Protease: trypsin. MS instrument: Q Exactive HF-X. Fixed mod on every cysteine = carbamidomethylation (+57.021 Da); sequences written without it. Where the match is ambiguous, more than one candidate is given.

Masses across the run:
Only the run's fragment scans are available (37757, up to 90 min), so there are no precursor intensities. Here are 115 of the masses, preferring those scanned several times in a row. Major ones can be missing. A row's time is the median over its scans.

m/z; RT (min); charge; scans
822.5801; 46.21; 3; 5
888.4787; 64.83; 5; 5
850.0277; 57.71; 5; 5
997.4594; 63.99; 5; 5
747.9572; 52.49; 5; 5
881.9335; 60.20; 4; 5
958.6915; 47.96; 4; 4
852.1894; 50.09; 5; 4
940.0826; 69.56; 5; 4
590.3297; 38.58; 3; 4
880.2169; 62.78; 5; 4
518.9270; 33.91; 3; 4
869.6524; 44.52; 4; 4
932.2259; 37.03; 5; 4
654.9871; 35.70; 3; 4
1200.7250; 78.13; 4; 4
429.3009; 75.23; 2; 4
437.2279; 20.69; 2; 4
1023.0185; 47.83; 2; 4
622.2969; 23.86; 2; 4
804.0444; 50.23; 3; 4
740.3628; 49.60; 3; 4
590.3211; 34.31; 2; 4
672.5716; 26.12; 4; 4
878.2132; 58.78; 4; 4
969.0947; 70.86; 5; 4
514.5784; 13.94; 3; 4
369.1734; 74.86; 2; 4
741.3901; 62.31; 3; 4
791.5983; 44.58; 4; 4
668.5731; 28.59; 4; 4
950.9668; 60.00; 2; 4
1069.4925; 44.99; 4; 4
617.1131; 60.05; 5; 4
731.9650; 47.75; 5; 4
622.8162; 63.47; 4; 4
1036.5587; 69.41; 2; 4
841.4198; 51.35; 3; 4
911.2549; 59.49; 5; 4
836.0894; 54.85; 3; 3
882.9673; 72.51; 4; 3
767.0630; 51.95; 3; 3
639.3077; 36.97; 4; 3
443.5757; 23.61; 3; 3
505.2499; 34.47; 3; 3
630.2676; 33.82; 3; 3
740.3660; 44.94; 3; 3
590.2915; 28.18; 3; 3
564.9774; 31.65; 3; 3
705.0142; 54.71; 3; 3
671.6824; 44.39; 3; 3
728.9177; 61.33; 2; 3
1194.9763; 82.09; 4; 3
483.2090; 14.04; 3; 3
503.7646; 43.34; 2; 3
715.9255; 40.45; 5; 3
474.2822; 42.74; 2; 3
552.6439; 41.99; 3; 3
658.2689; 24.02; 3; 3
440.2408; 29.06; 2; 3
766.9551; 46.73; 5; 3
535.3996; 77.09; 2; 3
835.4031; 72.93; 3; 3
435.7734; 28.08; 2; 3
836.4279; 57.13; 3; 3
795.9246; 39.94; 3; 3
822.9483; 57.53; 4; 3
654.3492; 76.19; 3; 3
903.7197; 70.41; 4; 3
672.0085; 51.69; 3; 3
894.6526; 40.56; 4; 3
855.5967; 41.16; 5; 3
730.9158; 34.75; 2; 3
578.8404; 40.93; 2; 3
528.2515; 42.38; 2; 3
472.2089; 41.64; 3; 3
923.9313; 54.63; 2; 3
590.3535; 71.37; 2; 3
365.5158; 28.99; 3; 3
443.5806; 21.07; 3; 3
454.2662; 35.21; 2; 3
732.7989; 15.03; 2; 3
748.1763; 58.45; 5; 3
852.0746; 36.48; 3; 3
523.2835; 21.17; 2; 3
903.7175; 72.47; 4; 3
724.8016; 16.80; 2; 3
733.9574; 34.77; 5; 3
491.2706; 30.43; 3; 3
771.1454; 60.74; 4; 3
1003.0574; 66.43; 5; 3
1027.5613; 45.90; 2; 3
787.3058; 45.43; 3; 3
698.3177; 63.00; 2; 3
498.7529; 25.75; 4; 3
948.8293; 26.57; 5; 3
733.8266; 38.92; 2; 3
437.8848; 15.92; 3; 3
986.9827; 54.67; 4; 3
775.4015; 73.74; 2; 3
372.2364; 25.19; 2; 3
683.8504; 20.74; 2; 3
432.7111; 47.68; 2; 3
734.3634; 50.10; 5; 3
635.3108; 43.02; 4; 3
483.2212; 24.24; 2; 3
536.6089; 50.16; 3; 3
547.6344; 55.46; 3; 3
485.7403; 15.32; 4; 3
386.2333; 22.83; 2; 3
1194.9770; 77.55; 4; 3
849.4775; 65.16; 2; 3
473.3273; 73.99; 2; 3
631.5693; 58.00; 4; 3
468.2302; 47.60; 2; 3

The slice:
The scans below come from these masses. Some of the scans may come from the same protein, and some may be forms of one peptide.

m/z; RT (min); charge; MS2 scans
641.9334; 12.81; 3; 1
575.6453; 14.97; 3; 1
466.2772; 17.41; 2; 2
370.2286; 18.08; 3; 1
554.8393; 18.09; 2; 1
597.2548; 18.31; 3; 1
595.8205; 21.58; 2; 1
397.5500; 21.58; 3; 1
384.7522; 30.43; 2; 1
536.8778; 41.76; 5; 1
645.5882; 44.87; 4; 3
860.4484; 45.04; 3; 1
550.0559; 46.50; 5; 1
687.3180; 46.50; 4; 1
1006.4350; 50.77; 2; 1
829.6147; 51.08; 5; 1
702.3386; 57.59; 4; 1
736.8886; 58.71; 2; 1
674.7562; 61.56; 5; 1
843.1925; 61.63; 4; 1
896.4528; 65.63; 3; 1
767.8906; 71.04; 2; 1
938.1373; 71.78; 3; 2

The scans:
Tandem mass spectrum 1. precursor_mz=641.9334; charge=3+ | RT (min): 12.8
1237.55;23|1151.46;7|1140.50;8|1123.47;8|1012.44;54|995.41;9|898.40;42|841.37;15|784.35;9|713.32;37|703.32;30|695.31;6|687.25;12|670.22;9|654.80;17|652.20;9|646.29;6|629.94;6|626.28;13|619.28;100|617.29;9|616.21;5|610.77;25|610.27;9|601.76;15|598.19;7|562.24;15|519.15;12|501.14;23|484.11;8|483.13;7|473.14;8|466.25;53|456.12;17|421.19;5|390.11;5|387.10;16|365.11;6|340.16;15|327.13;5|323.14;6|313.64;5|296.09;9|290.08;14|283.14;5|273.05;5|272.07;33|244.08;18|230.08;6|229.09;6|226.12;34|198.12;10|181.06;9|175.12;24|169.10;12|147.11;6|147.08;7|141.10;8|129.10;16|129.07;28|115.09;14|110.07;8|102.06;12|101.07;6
Peak identities:
imm Q 101.07
a1 102.06
imm H 110.07
int. GA 129.07
int. PA-CO 141.10
int. PA 169.10
y1 175.12
int. PQ-CO 198.12
int. PQ 226.12
int. NGG 229.09
int. N[Deamidated]N 230.08
b2-H2O 272.07
int. NPA 283.14
b2 290.08
y5²⁺ 313.64
int. N[Deamidated]NP 327.13
int. PQN 340.16
b3-H2O 387.10
int. CN[Deamidated]N 390.11
y8²⁺ 421.19
y4 466.25
b4-H2O 501.14
b4 519.15
y11-NH3²⁺ 562.24
b5-H2O 598.19
y12-H2O²⁺ 610.27
y12-NH3²⁺ 610.77
b5 616.21
y12²⁺ 619.28
y5 626.28
y13-NH3²⁺ 646.29
y13²⁺ 654.80
b6-NH3 670.22
b6 687.25
y6-H2O 695.31
y14²⁺ 703.32
y6 713.32
y7 784.35
y8 841.37
y9 898.40
y10-NH3 995.41
y10 1012.44
y11-NH3 1123.47
y11 1140.50
y12 1237.55
Top hit: ECN[Deamidated]NPAPQNGGASCPGHR
Confidence: 80%
Could also be: ECNN[Deamidated]PAPQNGGASCPGHR [20%]
The peaks do not settle the modification site.

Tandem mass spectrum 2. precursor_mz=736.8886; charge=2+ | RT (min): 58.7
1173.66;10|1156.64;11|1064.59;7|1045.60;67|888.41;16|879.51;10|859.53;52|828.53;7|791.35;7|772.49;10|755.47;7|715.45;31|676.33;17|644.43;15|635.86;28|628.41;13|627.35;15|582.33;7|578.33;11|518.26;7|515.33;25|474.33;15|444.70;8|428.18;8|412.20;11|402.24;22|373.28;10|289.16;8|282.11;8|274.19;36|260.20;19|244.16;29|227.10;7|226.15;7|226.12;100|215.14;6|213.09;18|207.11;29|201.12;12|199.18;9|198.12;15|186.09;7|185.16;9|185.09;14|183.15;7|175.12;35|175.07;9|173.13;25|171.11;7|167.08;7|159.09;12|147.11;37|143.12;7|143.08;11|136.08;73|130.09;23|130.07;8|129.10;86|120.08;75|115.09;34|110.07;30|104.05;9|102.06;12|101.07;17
Peak identities:
imm Q 101.07
y1-H2O 129.10
y1-NH3 130.09
y1 147.11
imm W 159.09
a2 175.07
y2 260.20
b3-H2O 282.11
y3 373.28
int. PQW 412.20
b4 428.18
y4 474.33
y10-H2O²⁺ 578.33
y11-NH3²⁺ 627.35
y11²⁺ 635.86
y6 644.43
y7-NH3 755.47
y7 772.49
y8 859.53
y9 1045.60
y10-NH3 1156.64
y10 1173.66
Top hit: DSPQWSQGLTLLK
Confidence: 99%

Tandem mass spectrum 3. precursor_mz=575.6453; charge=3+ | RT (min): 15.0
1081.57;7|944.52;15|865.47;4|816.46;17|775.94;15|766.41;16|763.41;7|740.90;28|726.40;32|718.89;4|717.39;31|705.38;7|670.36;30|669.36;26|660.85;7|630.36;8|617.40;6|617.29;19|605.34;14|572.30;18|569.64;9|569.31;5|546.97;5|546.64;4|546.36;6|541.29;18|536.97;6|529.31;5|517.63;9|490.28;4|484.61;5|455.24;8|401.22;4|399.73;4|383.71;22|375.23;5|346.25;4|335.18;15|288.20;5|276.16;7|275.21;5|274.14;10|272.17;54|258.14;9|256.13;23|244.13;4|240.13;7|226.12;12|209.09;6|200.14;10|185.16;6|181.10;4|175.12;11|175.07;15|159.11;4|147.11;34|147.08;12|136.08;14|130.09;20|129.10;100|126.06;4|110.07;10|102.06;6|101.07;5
Peak identities:
imm Q 101.07
imm E 102.06
imm H 110.07
a2 147.08
b2 175.07
y1 175.12
int. EK-H2O 240.13
b3-H2O 256.13
int. EK 258.14
y2 272.17
b3 274.14
y7-H2O²⁺ 399.73
y3 401.22
b8²⁺ 455.24
y12³⁺ 484.61
y13³⁺ 517.63
y4 529.31
y9²⁺ 541.29
y14³⁺ 546.64
y14³⁺ iso1 546.97
precursor-H2O³⁺ 569.64
y10²⁺ 605.34
y5 630.36
y11-H2O²⁺ 660.85
y6 717.39
y12²⁺ 726.40
b7-H2O 763.41
y13²⁺ 775.94
y7 816.46
y8 944.52
y9 1081.57
Top hit: SSVLEKHQVSTKEPR
Confidence: 99%

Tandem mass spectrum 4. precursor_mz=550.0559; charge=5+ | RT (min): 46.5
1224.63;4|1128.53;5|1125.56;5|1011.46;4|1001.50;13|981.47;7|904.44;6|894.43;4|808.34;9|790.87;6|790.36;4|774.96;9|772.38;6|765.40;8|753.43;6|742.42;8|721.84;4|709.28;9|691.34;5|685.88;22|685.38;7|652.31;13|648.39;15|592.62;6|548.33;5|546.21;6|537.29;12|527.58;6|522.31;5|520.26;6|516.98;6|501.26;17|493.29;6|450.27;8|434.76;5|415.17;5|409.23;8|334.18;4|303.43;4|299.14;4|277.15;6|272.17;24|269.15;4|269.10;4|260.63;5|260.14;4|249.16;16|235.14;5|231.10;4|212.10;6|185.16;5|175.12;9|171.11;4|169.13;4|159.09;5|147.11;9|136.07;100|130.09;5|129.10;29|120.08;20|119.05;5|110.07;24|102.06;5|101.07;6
Peak identities:
imm Q 101.07
imm E 102.06
imm H 110.07
imm F 120.08
imm Y 136.07
imm W 159.09
y1 175.12
y4-NH3²⁺ 260.63
int. HM 269.10
y4²⁺ 269.15
y2 272.17
int. PVH 334.18
y3 409.23
b3 415.17
y4-NH3 520.26
y4 537.29
b4 546.21
y14³⁺ 592.62
y5 652.31
b5 709.28
y11²⁺ 721.84
y6 765.40
y12²⁺ 790.36
b6 808.34
y7 894.43
y8 981.47
y9 1128.53
Top hit: NYHMYVYPVHWQFSELDQHPR
Confidence: 99%

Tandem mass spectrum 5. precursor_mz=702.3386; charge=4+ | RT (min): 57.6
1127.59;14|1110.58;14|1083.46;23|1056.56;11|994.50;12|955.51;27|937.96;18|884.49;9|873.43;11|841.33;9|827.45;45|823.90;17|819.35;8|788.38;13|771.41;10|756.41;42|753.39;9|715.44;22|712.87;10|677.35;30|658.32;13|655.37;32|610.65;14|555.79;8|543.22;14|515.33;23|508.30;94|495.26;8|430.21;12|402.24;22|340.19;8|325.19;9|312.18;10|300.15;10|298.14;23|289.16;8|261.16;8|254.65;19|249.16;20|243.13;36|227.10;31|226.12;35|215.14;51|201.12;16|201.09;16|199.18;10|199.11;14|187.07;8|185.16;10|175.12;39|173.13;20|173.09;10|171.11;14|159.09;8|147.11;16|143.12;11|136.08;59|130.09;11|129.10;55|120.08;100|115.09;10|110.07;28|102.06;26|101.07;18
Peak identities:
imm Q 101.07
imm E 102.06
imm H 110.07
imm F 120.08
int. VA-CO 143.12
int. VA 171.11
int. AT 173.09
y1 175.12
int. EG 187.07
int. PE-CO 199.11
int. EA 201.09
a2 215.14
int. PE 227.10
b2 243.13
y4²⁺ 254.65
int. FL 261.16
int. APE 298.14
b3 300.15
y2 312.18
y4 508.30
y5 655.37
y12²⁺ 677.35
y13²⁺ 712.87
y6 756.41
y14²⁺ 788.38
b7 819.35
y15²⁺ 823.90
y7 827.45
y16²⁺ 873.43
y17²⁺ 937.96
y8 955.51
y18²⁺ 994.50
y9 1056.56
y10 1127.59
Top hit: LEGEDQFLEVAEAPEATQATFPVHR + a sodium ion in place of a proton (+21.982 Da) (site open)
Confidence: 90%

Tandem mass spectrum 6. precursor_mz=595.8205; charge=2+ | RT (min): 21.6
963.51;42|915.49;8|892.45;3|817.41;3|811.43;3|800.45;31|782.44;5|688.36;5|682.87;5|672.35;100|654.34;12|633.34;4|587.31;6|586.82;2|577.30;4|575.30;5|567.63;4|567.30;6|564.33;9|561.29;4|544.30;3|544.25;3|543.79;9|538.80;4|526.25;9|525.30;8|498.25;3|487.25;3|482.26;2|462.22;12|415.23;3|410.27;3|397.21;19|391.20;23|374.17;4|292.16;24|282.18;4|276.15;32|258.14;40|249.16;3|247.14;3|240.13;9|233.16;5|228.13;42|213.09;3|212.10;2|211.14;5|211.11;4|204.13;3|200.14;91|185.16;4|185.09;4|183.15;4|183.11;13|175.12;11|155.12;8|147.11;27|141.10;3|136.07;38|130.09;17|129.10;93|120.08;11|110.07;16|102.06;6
Peak identities:
imm E 102.06
y1-H2O 129.10
y1-NH3 130.09
imm Y 136.07
y1 147.11
int. PL-CO 183.15
a2 200.14
b2-NH3 211.11
int. PL 211.14
b2 228.13
y2-H2O 258.14
y2 276.15
int. PLA 282.18
int. YK 292.16
b3-NH3 374.17
b3 391.20
int. PLAD 397.21
int. KPLA 410.27
y4 462.22
y8²⁺ 482.26
int. PLADE 526.25
y9²⁺ 538.80
y5 575.30
precursor-H2O²⁺ 586.82
precursor-NH3²⁺ 587.31
y6-H2O 654.34
y6 672.35
y7-H2O 782.44
y7 800.45
b8 915.49
y8 963.51
Top hit: NLYKPLADEK
Confidence: 90%

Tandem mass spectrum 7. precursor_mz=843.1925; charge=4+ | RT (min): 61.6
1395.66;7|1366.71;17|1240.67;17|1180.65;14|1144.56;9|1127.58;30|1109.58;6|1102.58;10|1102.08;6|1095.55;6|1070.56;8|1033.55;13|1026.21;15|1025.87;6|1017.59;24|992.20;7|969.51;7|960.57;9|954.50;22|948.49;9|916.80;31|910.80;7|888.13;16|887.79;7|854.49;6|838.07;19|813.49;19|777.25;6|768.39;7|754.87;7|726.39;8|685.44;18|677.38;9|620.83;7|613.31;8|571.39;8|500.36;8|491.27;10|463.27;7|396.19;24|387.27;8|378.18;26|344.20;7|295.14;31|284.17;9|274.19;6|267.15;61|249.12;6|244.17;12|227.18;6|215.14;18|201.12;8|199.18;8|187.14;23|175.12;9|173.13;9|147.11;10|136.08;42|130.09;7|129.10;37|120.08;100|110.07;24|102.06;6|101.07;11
Peak identities:
imm E 102.06
imm H 110.07
imm F 120.08
y1-H2O 129.10
y1-NH3 130.09
y1 147.11
int. LS-CO 173.13
int. TL-CO 187.14
int. LL-CO 199.18
int. LS 201.12
int. TL 215.14
int. LL 227.18
int. FT 249.12
a2 267.15
y2 284.17
b2 295.14
b3-H2O 378.18
b3 396.19
b4-H2O 491.27
y6 613.31
y12²⁺ 620.83
y13²⁺ 677.38
y7 726.39
y8 854.49
y26³⁺ 887.79
y26³⁺ iso1 888.13
y27³⁺ 916.80
y18²⁺ 948.49
y28³⁺ 954.50
y9 969.51
y29³⁺ 992.20
y30³⁺ 1025.87
y30³⁺ iso1 1026.21
y20²⁺ 1033.55
y10 1070.56
y21²⁺ 1102.08
y21²⁺ iso1 1102.58
y11-H2O 1109.58
y11 1127.58
y12 1240.67
Top hit: FFTLLSGSLNSHGLELNADILGTDKINSGAHK
Confidence: 99%

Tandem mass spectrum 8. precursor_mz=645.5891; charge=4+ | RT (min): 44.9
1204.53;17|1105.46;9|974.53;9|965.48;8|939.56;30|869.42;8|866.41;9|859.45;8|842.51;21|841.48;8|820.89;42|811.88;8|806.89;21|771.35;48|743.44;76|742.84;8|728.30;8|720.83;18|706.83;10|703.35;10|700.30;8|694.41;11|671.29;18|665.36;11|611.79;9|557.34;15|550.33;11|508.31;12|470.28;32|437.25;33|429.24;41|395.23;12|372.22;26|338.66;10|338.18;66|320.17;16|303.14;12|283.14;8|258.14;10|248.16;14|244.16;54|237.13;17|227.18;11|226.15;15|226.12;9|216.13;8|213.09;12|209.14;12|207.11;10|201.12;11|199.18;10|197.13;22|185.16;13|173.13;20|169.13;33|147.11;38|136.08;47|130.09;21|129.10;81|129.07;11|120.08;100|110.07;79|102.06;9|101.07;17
Peak identities:
imm Q 101.07
imm H 110.07
imm F 120.08
y1-H2O 129.10
y1-NH3 130.09
y1 147.11
int. VP-CO 169.13
a2 173.13
int. VP 197.13
b2 201.12
int. HV-CO 209.14
int. SK 216.13
int. PQ 226.12
int. HV 237.13
y2-NH3 258.14
int. GPQ 283.14
b3-H2O 320.17
b3 338.18
y3 372.22
y4 429.24
b4 437.25
y9²⁺ 470.28
b5 550.33
y5 557.34
b11²⁺ 611.79
b6 665.36
b13²⁺ 742.84
y7 743.44
b14²⁺ 771.35
b15-H2O²⁺ 811.88
b15²⁺ 820.89
y8 842.51
b16²⁺ 869.42
y9 939.56
Top hit: SLHVLDTFDGHFDGVPVVSKGPQK
Confidence: 99%

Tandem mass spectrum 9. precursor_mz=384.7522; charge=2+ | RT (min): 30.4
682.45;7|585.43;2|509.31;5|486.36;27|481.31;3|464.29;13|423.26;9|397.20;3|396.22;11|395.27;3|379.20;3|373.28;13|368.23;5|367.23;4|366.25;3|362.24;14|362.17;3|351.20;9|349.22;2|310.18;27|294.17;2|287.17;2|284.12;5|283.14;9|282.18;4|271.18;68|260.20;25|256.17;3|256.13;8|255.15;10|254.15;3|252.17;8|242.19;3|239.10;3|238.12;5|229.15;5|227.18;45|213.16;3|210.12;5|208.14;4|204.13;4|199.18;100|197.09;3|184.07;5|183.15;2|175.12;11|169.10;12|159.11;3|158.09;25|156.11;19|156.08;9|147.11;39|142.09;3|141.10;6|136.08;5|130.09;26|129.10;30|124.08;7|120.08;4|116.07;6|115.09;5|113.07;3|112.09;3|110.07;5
Peak identities:
y1-H2O 129.10
y1-NH3 130.09
y1 147.11
a2 156.08
b2 184.07
y2-H2O 242.19
a3 255.15
y2 260.20
int. S[Dehydrated]VL 282.18
b3 283.14
a4 368.23
y3 373.28
b4-NH3 379.20
int. S[Dehydrated]VLL 395.27
b4 396.22
a5 481.31
y4 486.36
b5 509.31
y5 585.43
Top hit: NS[Dehydrated]VLLIK
Confidence: 90%

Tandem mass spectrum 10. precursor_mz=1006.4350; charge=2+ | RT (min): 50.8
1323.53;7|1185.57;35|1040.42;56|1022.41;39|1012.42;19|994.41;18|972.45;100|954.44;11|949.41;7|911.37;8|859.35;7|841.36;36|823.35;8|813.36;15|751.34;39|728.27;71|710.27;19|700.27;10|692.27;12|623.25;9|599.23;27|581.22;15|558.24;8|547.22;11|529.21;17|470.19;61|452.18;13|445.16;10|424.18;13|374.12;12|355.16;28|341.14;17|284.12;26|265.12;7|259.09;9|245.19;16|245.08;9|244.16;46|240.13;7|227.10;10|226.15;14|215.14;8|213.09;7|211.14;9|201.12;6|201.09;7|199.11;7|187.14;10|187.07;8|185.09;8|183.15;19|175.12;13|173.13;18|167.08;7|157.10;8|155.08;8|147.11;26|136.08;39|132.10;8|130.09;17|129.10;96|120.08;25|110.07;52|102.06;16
Peak identities:
a1 102.06
y1 132.10
imm Y 136.08
y2 245.19
int. PGE 284.12
int. PGEA 355.16
int. DEE 374.12
int. EADE 445.16
int. PGEAD 470.19
b4-H2O 529.21
b4 547.22
int. PGEADE 599.23
b5-H2O 692.27
y9-H2O 954.44
y9 972.45
a8 1012.42
b8-H2O 1022.41
b8 1040.42
b11 1323.53
Top hit: ECKEYCGIPGEADEELL
Confidence: 90%

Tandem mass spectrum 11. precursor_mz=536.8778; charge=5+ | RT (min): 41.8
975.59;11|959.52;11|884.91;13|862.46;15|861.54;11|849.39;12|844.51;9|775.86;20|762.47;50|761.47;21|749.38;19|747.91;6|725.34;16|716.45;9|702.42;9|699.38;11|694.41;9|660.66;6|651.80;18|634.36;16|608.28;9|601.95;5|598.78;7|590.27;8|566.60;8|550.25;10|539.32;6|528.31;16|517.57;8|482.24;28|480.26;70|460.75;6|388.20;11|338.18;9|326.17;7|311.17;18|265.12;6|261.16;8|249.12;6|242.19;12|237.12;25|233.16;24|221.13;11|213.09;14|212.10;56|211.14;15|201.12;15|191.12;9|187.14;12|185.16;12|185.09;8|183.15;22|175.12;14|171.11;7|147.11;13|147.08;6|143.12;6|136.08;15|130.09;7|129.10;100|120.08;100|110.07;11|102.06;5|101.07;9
Peak identities:
imm E 102.06
imm H 110.07
imm F 120.08
imm Y 136.08
y1 175.12
a2 233.16
b2 261.16
y8²⁺ 482.24
y13³⁺ 517.57
y14³⁺ 566.60
y15³⁺ 590.27
y10²⁺ 608.28
y11²⁺ 651.80
b6 702.42
y12²⁺ 725.34
y13²⁺ 775.86
y14²⁺ 849.39
y15²⁺ 884.91
Top hit: FLLKAEPLAFTFSHDYRGSTSHR
Confidence: 90%

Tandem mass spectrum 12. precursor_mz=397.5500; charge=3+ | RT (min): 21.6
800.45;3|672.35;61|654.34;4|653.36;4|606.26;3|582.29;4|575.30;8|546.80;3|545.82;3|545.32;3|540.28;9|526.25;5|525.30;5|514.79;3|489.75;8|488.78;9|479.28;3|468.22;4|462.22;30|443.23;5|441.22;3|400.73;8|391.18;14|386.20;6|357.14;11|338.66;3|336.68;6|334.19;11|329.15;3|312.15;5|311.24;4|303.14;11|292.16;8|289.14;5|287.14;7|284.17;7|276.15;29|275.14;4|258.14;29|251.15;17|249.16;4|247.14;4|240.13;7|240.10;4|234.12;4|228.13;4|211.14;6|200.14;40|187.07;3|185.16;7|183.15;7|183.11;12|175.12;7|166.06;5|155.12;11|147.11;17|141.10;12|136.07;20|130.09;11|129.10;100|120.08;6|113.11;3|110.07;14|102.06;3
The same neutral mass as scan 6, in a different charge state and at about the same time. Shared peaks include that scan's b2, y1, y2, y4, y5, y6 and y7.
Peak identities:
imm E 102.06
y1-H2O 129.10
y1-NH3 130.09
imm Y 136.07
y1 147.11
int. PL-CO 183.15
int. AD 187.07
a2 200.14
int. PL 211.14
b2 228.13
y2-H2O 258.14
y2 276.15
int. YK 292.16
y6²⁺ 336.68
y3 391.18
y7²⁺ 400.73
y4 462.22
int. PLADE 526.25
y5 575.30
y6-H2O 654.34
y6 672.35
y7 800.45
Top hit: NLYKPLADEK
Confidence: 99%

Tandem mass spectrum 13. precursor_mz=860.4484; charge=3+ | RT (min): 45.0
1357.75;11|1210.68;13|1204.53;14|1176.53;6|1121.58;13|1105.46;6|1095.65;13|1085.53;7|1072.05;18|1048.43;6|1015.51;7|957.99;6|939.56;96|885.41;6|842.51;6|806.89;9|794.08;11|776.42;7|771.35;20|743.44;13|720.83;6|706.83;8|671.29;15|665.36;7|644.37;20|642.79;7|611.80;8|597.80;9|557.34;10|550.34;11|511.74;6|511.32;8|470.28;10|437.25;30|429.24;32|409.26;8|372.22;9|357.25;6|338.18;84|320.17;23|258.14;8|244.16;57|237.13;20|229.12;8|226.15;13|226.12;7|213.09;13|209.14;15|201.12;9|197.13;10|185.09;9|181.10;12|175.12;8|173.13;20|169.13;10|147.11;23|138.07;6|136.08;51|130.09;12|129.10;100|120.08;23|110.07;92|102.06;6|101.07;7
The same neutral mass as scan 8, in a different charge state and at about the same time. The peaks in common include scan 8's y1, y3, y4, y5, y7, y8, y9 and y9²⁺.
Peak identities:
imm Q 101.07
imm H 110.07
imm F 120.08
y1-H2O 129.10
y1-NH3 130.09
y1 147.11
int. VP-CO 169.13
a2 173.13
int. VP 197.13
b2 201.12
int. HV-CO 209.14
int. PQ 226.12
int. LD 229.12
int. HV 237.13
y2-NH3 258.14
b3-H2O 320.17
b3 338.18
y3 372.22
a4 409.26
y4 429.24
b4 437.25
y9²⁺ 470.28
int. PVVSK 511.32
b5 550.34
y5 557.34
b11²⁺ 611.80
y6 644.37
b6 665.36
y7 743.44
b14²⁺ 771.35
y15²⁺ 776.42
y8 842.51
y9 939.56
y18²⁺ 957.99
y19²⁺ 1015.51
y20²⁺ 1072.05
b10 1085.53
y11 1095.65
y21²⁺ 1121.58
y12 1210.68
y13 1357.75
Top hit: SLHVLDTFDGHFDGVPVVSKGPQK
Confidence: 98%

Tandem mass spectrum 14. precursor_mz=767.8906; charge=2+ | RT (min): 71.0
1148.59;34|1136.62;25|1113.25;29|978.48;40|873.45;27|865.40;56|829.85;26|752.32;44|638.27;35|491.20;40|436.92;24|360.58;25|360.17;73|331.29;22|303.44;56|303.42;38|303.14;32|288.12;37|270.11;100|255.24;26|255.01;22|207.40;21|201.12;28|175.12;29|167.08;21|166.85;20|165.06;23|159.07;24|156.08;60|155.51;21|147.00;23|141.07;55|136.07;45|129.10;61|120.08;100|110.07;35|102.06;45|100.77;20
Peak identities:
imm E 102.06
imm H 110.07
imm F 120.08
b2-H2O 141.07
y1 156.08
b2 159.07
b3-H2O 270.11
b3 288.12
y2 303.14
y3 360.17
y4 491.20
y5 638.27
y6 752.32
y7 865.40
y8 978.48
y10 1148.59
Top hit: ASEVGLLLNFMGFH
Confidence: 99%

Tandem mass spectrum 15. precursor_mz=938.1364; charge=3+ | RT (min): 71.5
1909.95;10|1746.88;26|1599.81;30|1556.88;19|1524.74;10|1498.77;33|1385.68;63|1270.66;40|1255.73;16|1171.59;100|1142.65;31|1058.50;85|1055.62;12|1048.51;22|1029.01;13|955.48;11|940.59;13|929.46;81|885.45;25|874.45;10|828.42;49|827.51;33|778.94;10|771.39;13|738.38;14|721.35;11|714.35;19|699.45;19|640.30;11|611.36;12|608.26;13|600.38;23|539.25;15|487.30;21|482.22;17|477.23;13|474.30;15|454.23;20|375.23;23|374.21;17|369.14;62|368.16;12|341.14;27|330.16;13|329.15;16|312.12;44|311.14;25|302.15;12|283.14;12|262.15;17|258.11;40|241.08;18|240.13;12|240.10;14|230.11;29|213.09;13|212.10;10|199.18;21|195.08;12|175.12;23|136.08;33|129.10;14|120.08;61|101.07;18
Peak identities:
a1 101.07
imm F 120.08
imm Y 136.08
y1 175.12
a2 230.11
b2-H2O 240.10
b2-NH3 241.08
b2 258.11
y2 262.15
b3-H2O 311.14
b3-NH3 312.12
b3 329.15
int. TLD 330.16
b4-H2O 368.16
b4-NH3 369.14
y3 375.23
y4 474.30
int. FTLD 477.23
b5-NH3 482.22
b6-NH3 539.25
y5 611.36
b8-H2O 738.38
y6 771.39
y7 828.42
b9-H2O 885.45
y8 929.46
y16²⁺ 955.48
y17²⁺ 1029.01
b10-H2O 1048.51
y9 1058.50
y10 1171.59
y11 1270.66
y12 1385.68
y13 1498.77
b14-H2O 1524.74
y14 1599.81
y15 1746.88
y16 1909.95
Top hit: QEAGLGSLFYFTLDVLETGCHVLSR
Confidence: 99%
Probably co-isolated: IIPENPYILTTPGFLSDIQVIIQAR/3 at m/z 937.86, with y3 374.21, y4 487.30, y5 600.38, y6 699.45, y7 827.51, y8 940.59, y9 1055.62, y10 1142.65, y11 1255.73, y14 1556.88

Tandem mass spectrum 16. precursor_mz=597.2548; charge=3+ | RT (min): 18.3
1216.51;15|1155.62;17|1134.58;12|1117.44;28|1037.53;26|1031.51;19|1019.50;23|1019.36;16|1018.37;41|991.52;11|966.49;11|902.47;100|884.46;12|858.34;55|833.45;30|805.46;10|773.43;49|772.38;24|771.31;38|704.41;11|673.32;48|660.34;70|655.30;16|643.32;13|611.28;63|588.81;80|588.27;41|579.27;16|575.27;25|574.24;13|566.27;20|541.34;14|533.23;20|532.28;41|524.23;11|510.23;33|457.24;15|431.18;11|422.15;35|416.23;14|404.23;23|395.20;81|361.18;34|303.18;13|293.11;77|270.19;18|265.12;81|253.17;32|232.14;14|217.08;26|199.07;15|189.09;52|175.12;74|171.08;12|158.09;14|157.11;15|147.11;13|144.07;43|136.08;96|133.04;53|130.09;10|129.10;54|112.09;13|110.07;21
Peak identities:
imm R-NH3 112.09
imm C(cam) 133.04
imm Y 136.08
y1-H2O 157.11
y1-NH3 158.09
y1 175.12
a2 189.09
b2-H2O 199.07
b2 217.08
y3 395.20
int. DNKV 457.24
y4 510.23
b5 574.24
y5 611.28
b6-H2O 655.30
b6 673.32
y6 771.31
b7 772.38
y7 858.34
y8 1018.37
y9 1117.44
y10 1216.51
Top hit: DTDNKVVCSCTDGYR
Confidence: 99%
Probably co-isolated: YEELQQTAGR/2 at m/z 597.79, with y2 232.14, b2 293.11, y3 303.18, y4 404.23, b3 422.15, y5 532.28, y6 660.34, y7 773.43, y8 902.47, y9 1031.51

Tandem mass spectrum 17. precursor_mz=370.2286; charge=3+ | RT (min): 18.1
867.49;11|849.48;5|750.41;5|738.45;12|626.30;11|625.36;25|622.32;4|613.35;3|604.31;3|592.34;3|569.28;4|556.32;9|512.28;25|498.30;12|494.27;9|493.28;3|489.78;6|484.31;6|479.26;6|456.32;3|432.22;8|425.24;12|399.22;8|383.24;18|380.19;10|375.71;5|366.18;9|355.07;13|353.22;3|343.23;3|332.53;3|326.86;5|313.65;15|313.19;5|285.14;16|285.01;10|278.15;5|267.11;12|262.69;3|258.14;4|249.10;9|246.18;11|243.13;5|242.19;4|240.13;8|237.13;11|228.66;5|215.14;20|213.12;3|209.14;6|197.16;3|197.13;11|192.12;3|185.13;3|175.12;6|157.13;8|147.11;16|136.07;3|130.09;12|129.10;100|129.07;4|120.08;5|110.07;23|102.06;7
Peak identities:
imm E 102.06
imm H 110.07
y1-H2O 129.10
y1-NH3 130.09
y1 147.11
y3²⁺ 192.12
b2 242.19
y2 246.18
y5²⁺ 313.19
y8³⁺ 332.53
a3 343.23
b3-H2O 353.22
int. EHV 366.18
int. IEH 380.19
y3 383.24
y7-H2O²⁺ 425.24
a4 456.32
int. IEHV 479.26
b4 484.31
y8-NH3²⁺ 489.78
int. IIEH 493.28
y4-H2O 494.27
y8²⁺ 498.30
y4 512.28
y5 625.36
y6 738.45
y7-H2O 849.48
y7 867.49
Top hit: IKEIIEHVK
Confidence: 99%

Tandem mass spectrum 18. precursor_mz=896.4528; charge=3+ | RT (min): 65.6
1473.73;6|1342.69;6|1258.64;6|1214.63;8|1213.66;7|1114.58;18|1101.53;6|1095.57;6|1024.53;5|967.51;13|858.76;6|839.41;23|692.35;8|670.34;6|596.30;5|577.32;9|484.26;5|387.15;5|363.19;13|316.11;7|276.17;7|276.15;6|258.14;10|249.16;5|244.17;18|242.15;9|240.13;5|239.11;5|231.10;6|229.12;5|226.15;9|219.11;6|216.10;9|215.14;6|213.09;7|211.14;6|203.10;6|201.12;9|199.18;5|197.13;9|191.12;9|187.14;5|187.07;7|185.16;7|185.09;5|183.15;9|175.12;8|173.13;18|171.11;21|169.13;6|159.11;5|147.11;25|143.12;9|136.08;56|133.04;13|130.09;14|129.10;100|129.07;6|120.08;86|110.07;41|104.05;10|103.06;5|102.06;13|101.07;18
Peak identities:
imm Q 101.07
imm E 102.06
imm M 104.05
imm F 120.08
y1-H2O 129.10
y1-NH3 130.09
imm C(cam) 133.04
a2 143.12
y1 147.11
b2 171.11
b3 242.15
y2-H2O 258.14
y2 276.15
y3 363.19
y8²⁺ 484.26
y5 577.32
y6 692.35
y7 839.41
y22³⁺ 858.76
y8 967.51
b10 1101.53
y9 1114.58
y10 1213.66
y11 1342.69
y12 1473.73
Top hit: LGACDNTLKQLMEVFKFDTISEK
Confidence: 99%

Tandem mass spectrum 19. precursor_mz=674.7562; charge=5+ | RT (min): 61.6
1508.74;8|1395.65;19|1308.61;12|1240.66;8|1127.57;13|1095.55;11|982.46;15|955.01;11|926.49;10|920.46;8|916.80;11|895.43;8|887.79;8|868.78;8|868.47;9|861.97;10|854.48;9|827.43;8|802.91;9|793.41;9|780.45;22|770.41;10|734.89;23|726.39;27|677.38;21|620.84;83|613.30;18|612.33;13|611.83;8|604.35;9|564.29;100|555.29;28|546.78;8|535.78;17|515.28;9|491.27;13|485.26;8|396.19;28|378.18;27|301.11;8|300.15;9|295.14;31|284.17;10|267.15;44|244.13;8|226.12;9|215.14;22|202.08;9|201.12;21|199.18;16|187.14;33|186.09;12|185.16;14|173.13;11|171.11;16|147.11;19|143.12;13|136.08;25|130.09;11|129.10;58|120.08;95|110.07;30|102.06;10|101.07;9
The same neutral mass as scan 7, in a different charge state and at about the same time. Shared peaks include scan 7's y7, y8, y11, y12, y12²⁺, y13²⁺, y26³⁺ and y27³⁺.
Peak identities:
imm E 102.06
imm H 110.07
imm F 120.08
y1-H2O 129.10
y1-NH3 130.09
int. GL-CO 143.12
y1 147.11
int. GL 171.11
int. LS-CO 173.13
int. NA 186.09
int. TL-CO 187.14
int. LS 201.12
int. NS 202.08
int. TL 215.14
int. DK 244.13
a2 267.15
y2 284.17
b2 295.14
int. GLE 300.15
int. NAD 301.11
b3-H2O 378.18
b3 396.19
y9²⁺ 485.26
b4-H2O 491.27
y10²⁺ 535.78
y11-H2O²⁺ 555.29
y11²⁺ 564.29
b5-H2O 604.35
y12-H2O²⁺ 611.83
y6 613.30
y12²⁺ 620.84
y13²⁺ 677.38
y7 726.39
y14²⁺ 734.89
y15²⁺ 770.41
b15-H2O²⁺ 793.41
y16²⁺ 827.43
y8 854.48
y25³⁺ 868.78
y26³⁺ 887.79
y27³⁺ 916.80
y11 1127.57
y12 1240.66
Top hit: FFTLLSGSLNSHGLELNADILGTDKINSGAHK
Confidence: 99%

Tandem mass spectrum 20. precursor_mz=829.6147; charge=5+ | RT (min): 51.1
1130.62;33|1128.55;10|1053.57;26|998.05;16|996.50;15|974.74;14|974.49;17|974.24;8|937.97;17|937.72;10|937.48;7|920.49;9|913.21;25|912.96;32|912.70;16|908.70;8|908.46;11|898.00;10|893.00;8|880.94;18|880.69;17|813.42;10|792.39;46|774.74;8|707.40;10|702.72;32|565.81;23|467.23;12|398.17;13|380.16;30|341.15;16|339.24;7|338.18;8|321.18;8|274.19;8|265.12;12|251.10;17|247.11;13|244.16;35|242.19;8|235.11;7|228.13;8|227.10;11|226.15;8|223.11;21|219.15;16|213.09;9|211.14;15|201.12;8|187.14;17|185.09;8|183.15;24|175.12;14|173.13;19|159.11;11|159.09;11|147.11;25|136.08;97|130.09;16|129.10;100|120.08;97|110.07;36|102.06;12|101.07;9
Peak identities:
imm Q 101.07
imm E 102.06
imm H 110.07
imm F 120.08
imm Y 136.08
y1 175.12
int. PI-CO 183.15
int. PS 185.09
int. PI 211.14
int. DP 213.09
a2 223.11
int. KP 226.15
int. VQ 228.13
int. SF 235.11
int. IK 242.19
b2 251.10
int. IKP 339.24
b3-H2O 380.16
b3 398.17
y3 467.23
y9²⁺ 565.81
y18³⁺ 702.72
y20³⁺ 774.74
y6 792.39
y15²⁺ 893.00
y7 920.49
y18²⁺ 1053.57
y9 1130.62
Top hit: YSFVQGEYRDTFTIDTDPSHNEGIIKPIKPLDYER
Confidence: 90%

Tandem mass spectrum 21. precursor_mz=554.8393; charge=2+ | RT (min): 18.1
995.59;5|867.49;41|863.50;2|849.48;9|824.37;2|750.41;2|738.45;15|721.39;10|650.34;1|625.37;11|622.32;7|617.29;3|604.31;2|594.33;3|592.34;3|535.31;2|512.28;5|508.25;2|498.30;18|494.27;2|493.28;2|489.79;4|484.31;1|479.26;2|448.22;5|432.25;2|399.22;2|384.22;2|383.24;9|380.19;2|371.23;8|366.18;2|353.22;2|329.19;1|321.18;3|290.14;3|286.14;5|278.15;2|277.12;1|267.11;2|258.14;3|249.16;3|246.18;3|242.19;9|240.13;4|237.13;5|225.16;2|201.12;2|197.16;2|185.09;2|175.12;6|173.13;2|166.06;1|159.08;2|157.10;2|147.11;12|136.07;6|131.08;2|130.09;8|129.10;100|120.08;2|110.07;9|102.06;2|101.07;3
The same neutral mass as scan 17, at another charge and at about the same time. The peaks in common include scan 17's y1, y2, y3, y4, y5, y6, y7 and y8²⁺.
Peak identities:
imm E 102.06
imm H 110.07
y1-H2O 129.10
y1-NH3 130.09
y1 147.11
b2-NH3 225.16
int. HV 237.13
int. KE-H2O 240.13
b2 242.19
y2 246.18
int. KE 258.14
int. EH 267.11
b3-H2O 353.22
int. EHV 366.18
b3 371.23
int. IEH 380.19
y3 383.24
b7²⁺ 432.25
int. IEHV 479.26
b4 484.31
y8-NH3²⁺ 489.79
int. IIEH 493.28
y4-H2O 494.27
y8²⁺ 498.30
y4 512.28
y5 625.37
y6 738.45
y7-H2O 849.48
b7 863.50
y7 867.49
y8 995.59
Top hit: IKEIIEHVK
Confidence: 99%

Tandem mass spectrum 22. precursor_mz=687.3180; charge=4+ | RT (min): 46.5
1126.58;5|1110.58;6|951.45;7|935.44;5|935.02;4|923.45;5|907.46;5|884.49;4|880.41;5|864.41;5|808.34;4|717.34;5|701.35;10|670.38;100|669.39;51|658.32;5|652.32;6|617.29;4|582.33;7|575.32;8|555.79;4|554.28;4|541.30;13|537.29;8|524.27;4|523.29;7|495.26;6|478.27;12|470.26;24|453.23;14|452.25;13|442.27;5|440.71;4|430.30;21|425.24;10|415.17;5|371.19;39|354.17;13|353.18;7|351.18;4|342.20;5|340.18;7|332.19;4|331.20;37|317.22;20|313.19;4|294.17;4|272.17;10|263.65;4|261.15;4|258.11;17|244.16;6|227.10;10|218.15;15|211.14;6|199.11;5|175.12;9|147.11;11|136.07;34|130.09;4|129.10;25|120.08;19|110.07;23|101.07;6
Same neutral mass as scan 4, at another charge and at about the same time. The peaks in common include scan 4's b3, b6, y1, y2, y4 and y5.
Peak identities:
imm Q 101.07
imm H 110.07
imm F 120.08
imm Y 136.07
y1 175.12
y2 272.17
b3 415.17
y4 537.29
y5 652.32
b6 808.34
Top hit: NYHMYVYPVHWQFSELDQHPR
Confidence: 90%

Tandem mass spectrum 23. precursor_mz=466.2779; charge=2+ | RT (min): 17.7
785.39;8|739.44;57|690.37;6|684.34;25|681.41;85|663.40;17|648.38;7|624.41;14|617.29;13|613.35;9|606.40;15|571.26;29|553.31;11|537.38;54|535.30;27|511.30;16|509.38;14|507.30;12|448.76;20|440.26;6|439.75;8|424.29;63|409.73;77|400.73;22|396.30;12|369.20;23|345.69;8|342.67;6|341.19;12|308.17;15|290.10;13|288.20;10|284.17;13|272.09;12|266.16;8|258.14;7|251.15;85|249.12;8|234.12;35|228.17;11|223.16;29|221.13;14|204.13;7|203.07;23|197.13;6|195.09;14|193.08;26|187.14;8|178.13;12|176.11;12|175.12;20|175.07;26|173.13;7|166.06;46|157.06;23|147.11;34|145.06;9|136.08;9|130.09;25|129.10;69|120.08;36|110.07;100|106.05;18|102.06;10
Peak identities:
imm H 110.07
y1-H2O 129.10
y1-NH3 130.09
y1 147.11
a2 223.16
b2 251.15
y2-H2O 266.16
y2 284.17
b3 308.17
y3 341.19
y8²⁺ 409.73
y5 511.30
b7 648.38
y7 681.41
Top hit: LHGLGLGHK
Confidence: 99%

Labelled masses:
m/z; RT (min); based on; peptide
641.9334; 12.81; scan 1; ECN[Deamidated]NPAPQNGGASCPGHR (site uncertain)
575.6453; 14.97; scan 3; SSVLEKHQVSTKEPR
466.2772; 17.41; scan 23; LHGLGLGHK
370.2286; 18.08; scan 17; IKEIIEHVK
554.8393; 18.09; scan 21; IKEIIEHVK
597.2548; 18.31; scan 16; DTDNKVVCSCTDGYR
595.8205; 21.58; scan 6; NLYKPLADEK
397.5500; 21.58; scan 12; NLYKPLADEK
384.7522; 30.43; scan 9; NS[Dehydrated]VLLIK
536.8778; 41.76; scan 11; FLLKAEPLAFTFSHDYRGSTSHR
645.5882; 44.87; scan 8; SLHVLDTFDGHFDGVPVVSKGPQK
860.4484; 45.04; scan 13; SLHVLDTFDGHFDGVPVVSKGPQK
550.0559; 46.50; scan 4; NYHMYVYPVHWQFSELDQHPR
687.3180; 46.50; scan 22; NYHMYVYPVHWQFSELDQHPR
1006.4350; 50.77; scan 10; ECKEYCGIPGEADEELL
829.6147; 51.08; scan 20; YSFVQGEYRDTFTIDTDPSHNEGIIKPIKPLDYER
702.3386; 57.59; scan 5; LEGEDQFLEVAEAPEATQATFPVHR, carrying a sodium ion in place of a proton (+21.982 Da) at an undetermined site
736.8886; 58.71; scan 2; DSPQWSQGLTLLK
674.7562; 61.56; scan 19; FFTLLSGSLNSHGLELNADILGTDKINSGAHK
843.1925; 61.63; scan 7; FFTLLSGSLNSHGLELNADILGTDKINSGAHK
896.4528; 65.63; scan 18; LGACDNTLKQLMEVFKFDTISEK
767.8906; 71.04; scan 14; ASEVGLLLNFMGFH
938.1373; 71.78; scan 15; QEAGLGSLFYFTLDVLETGCHVLSR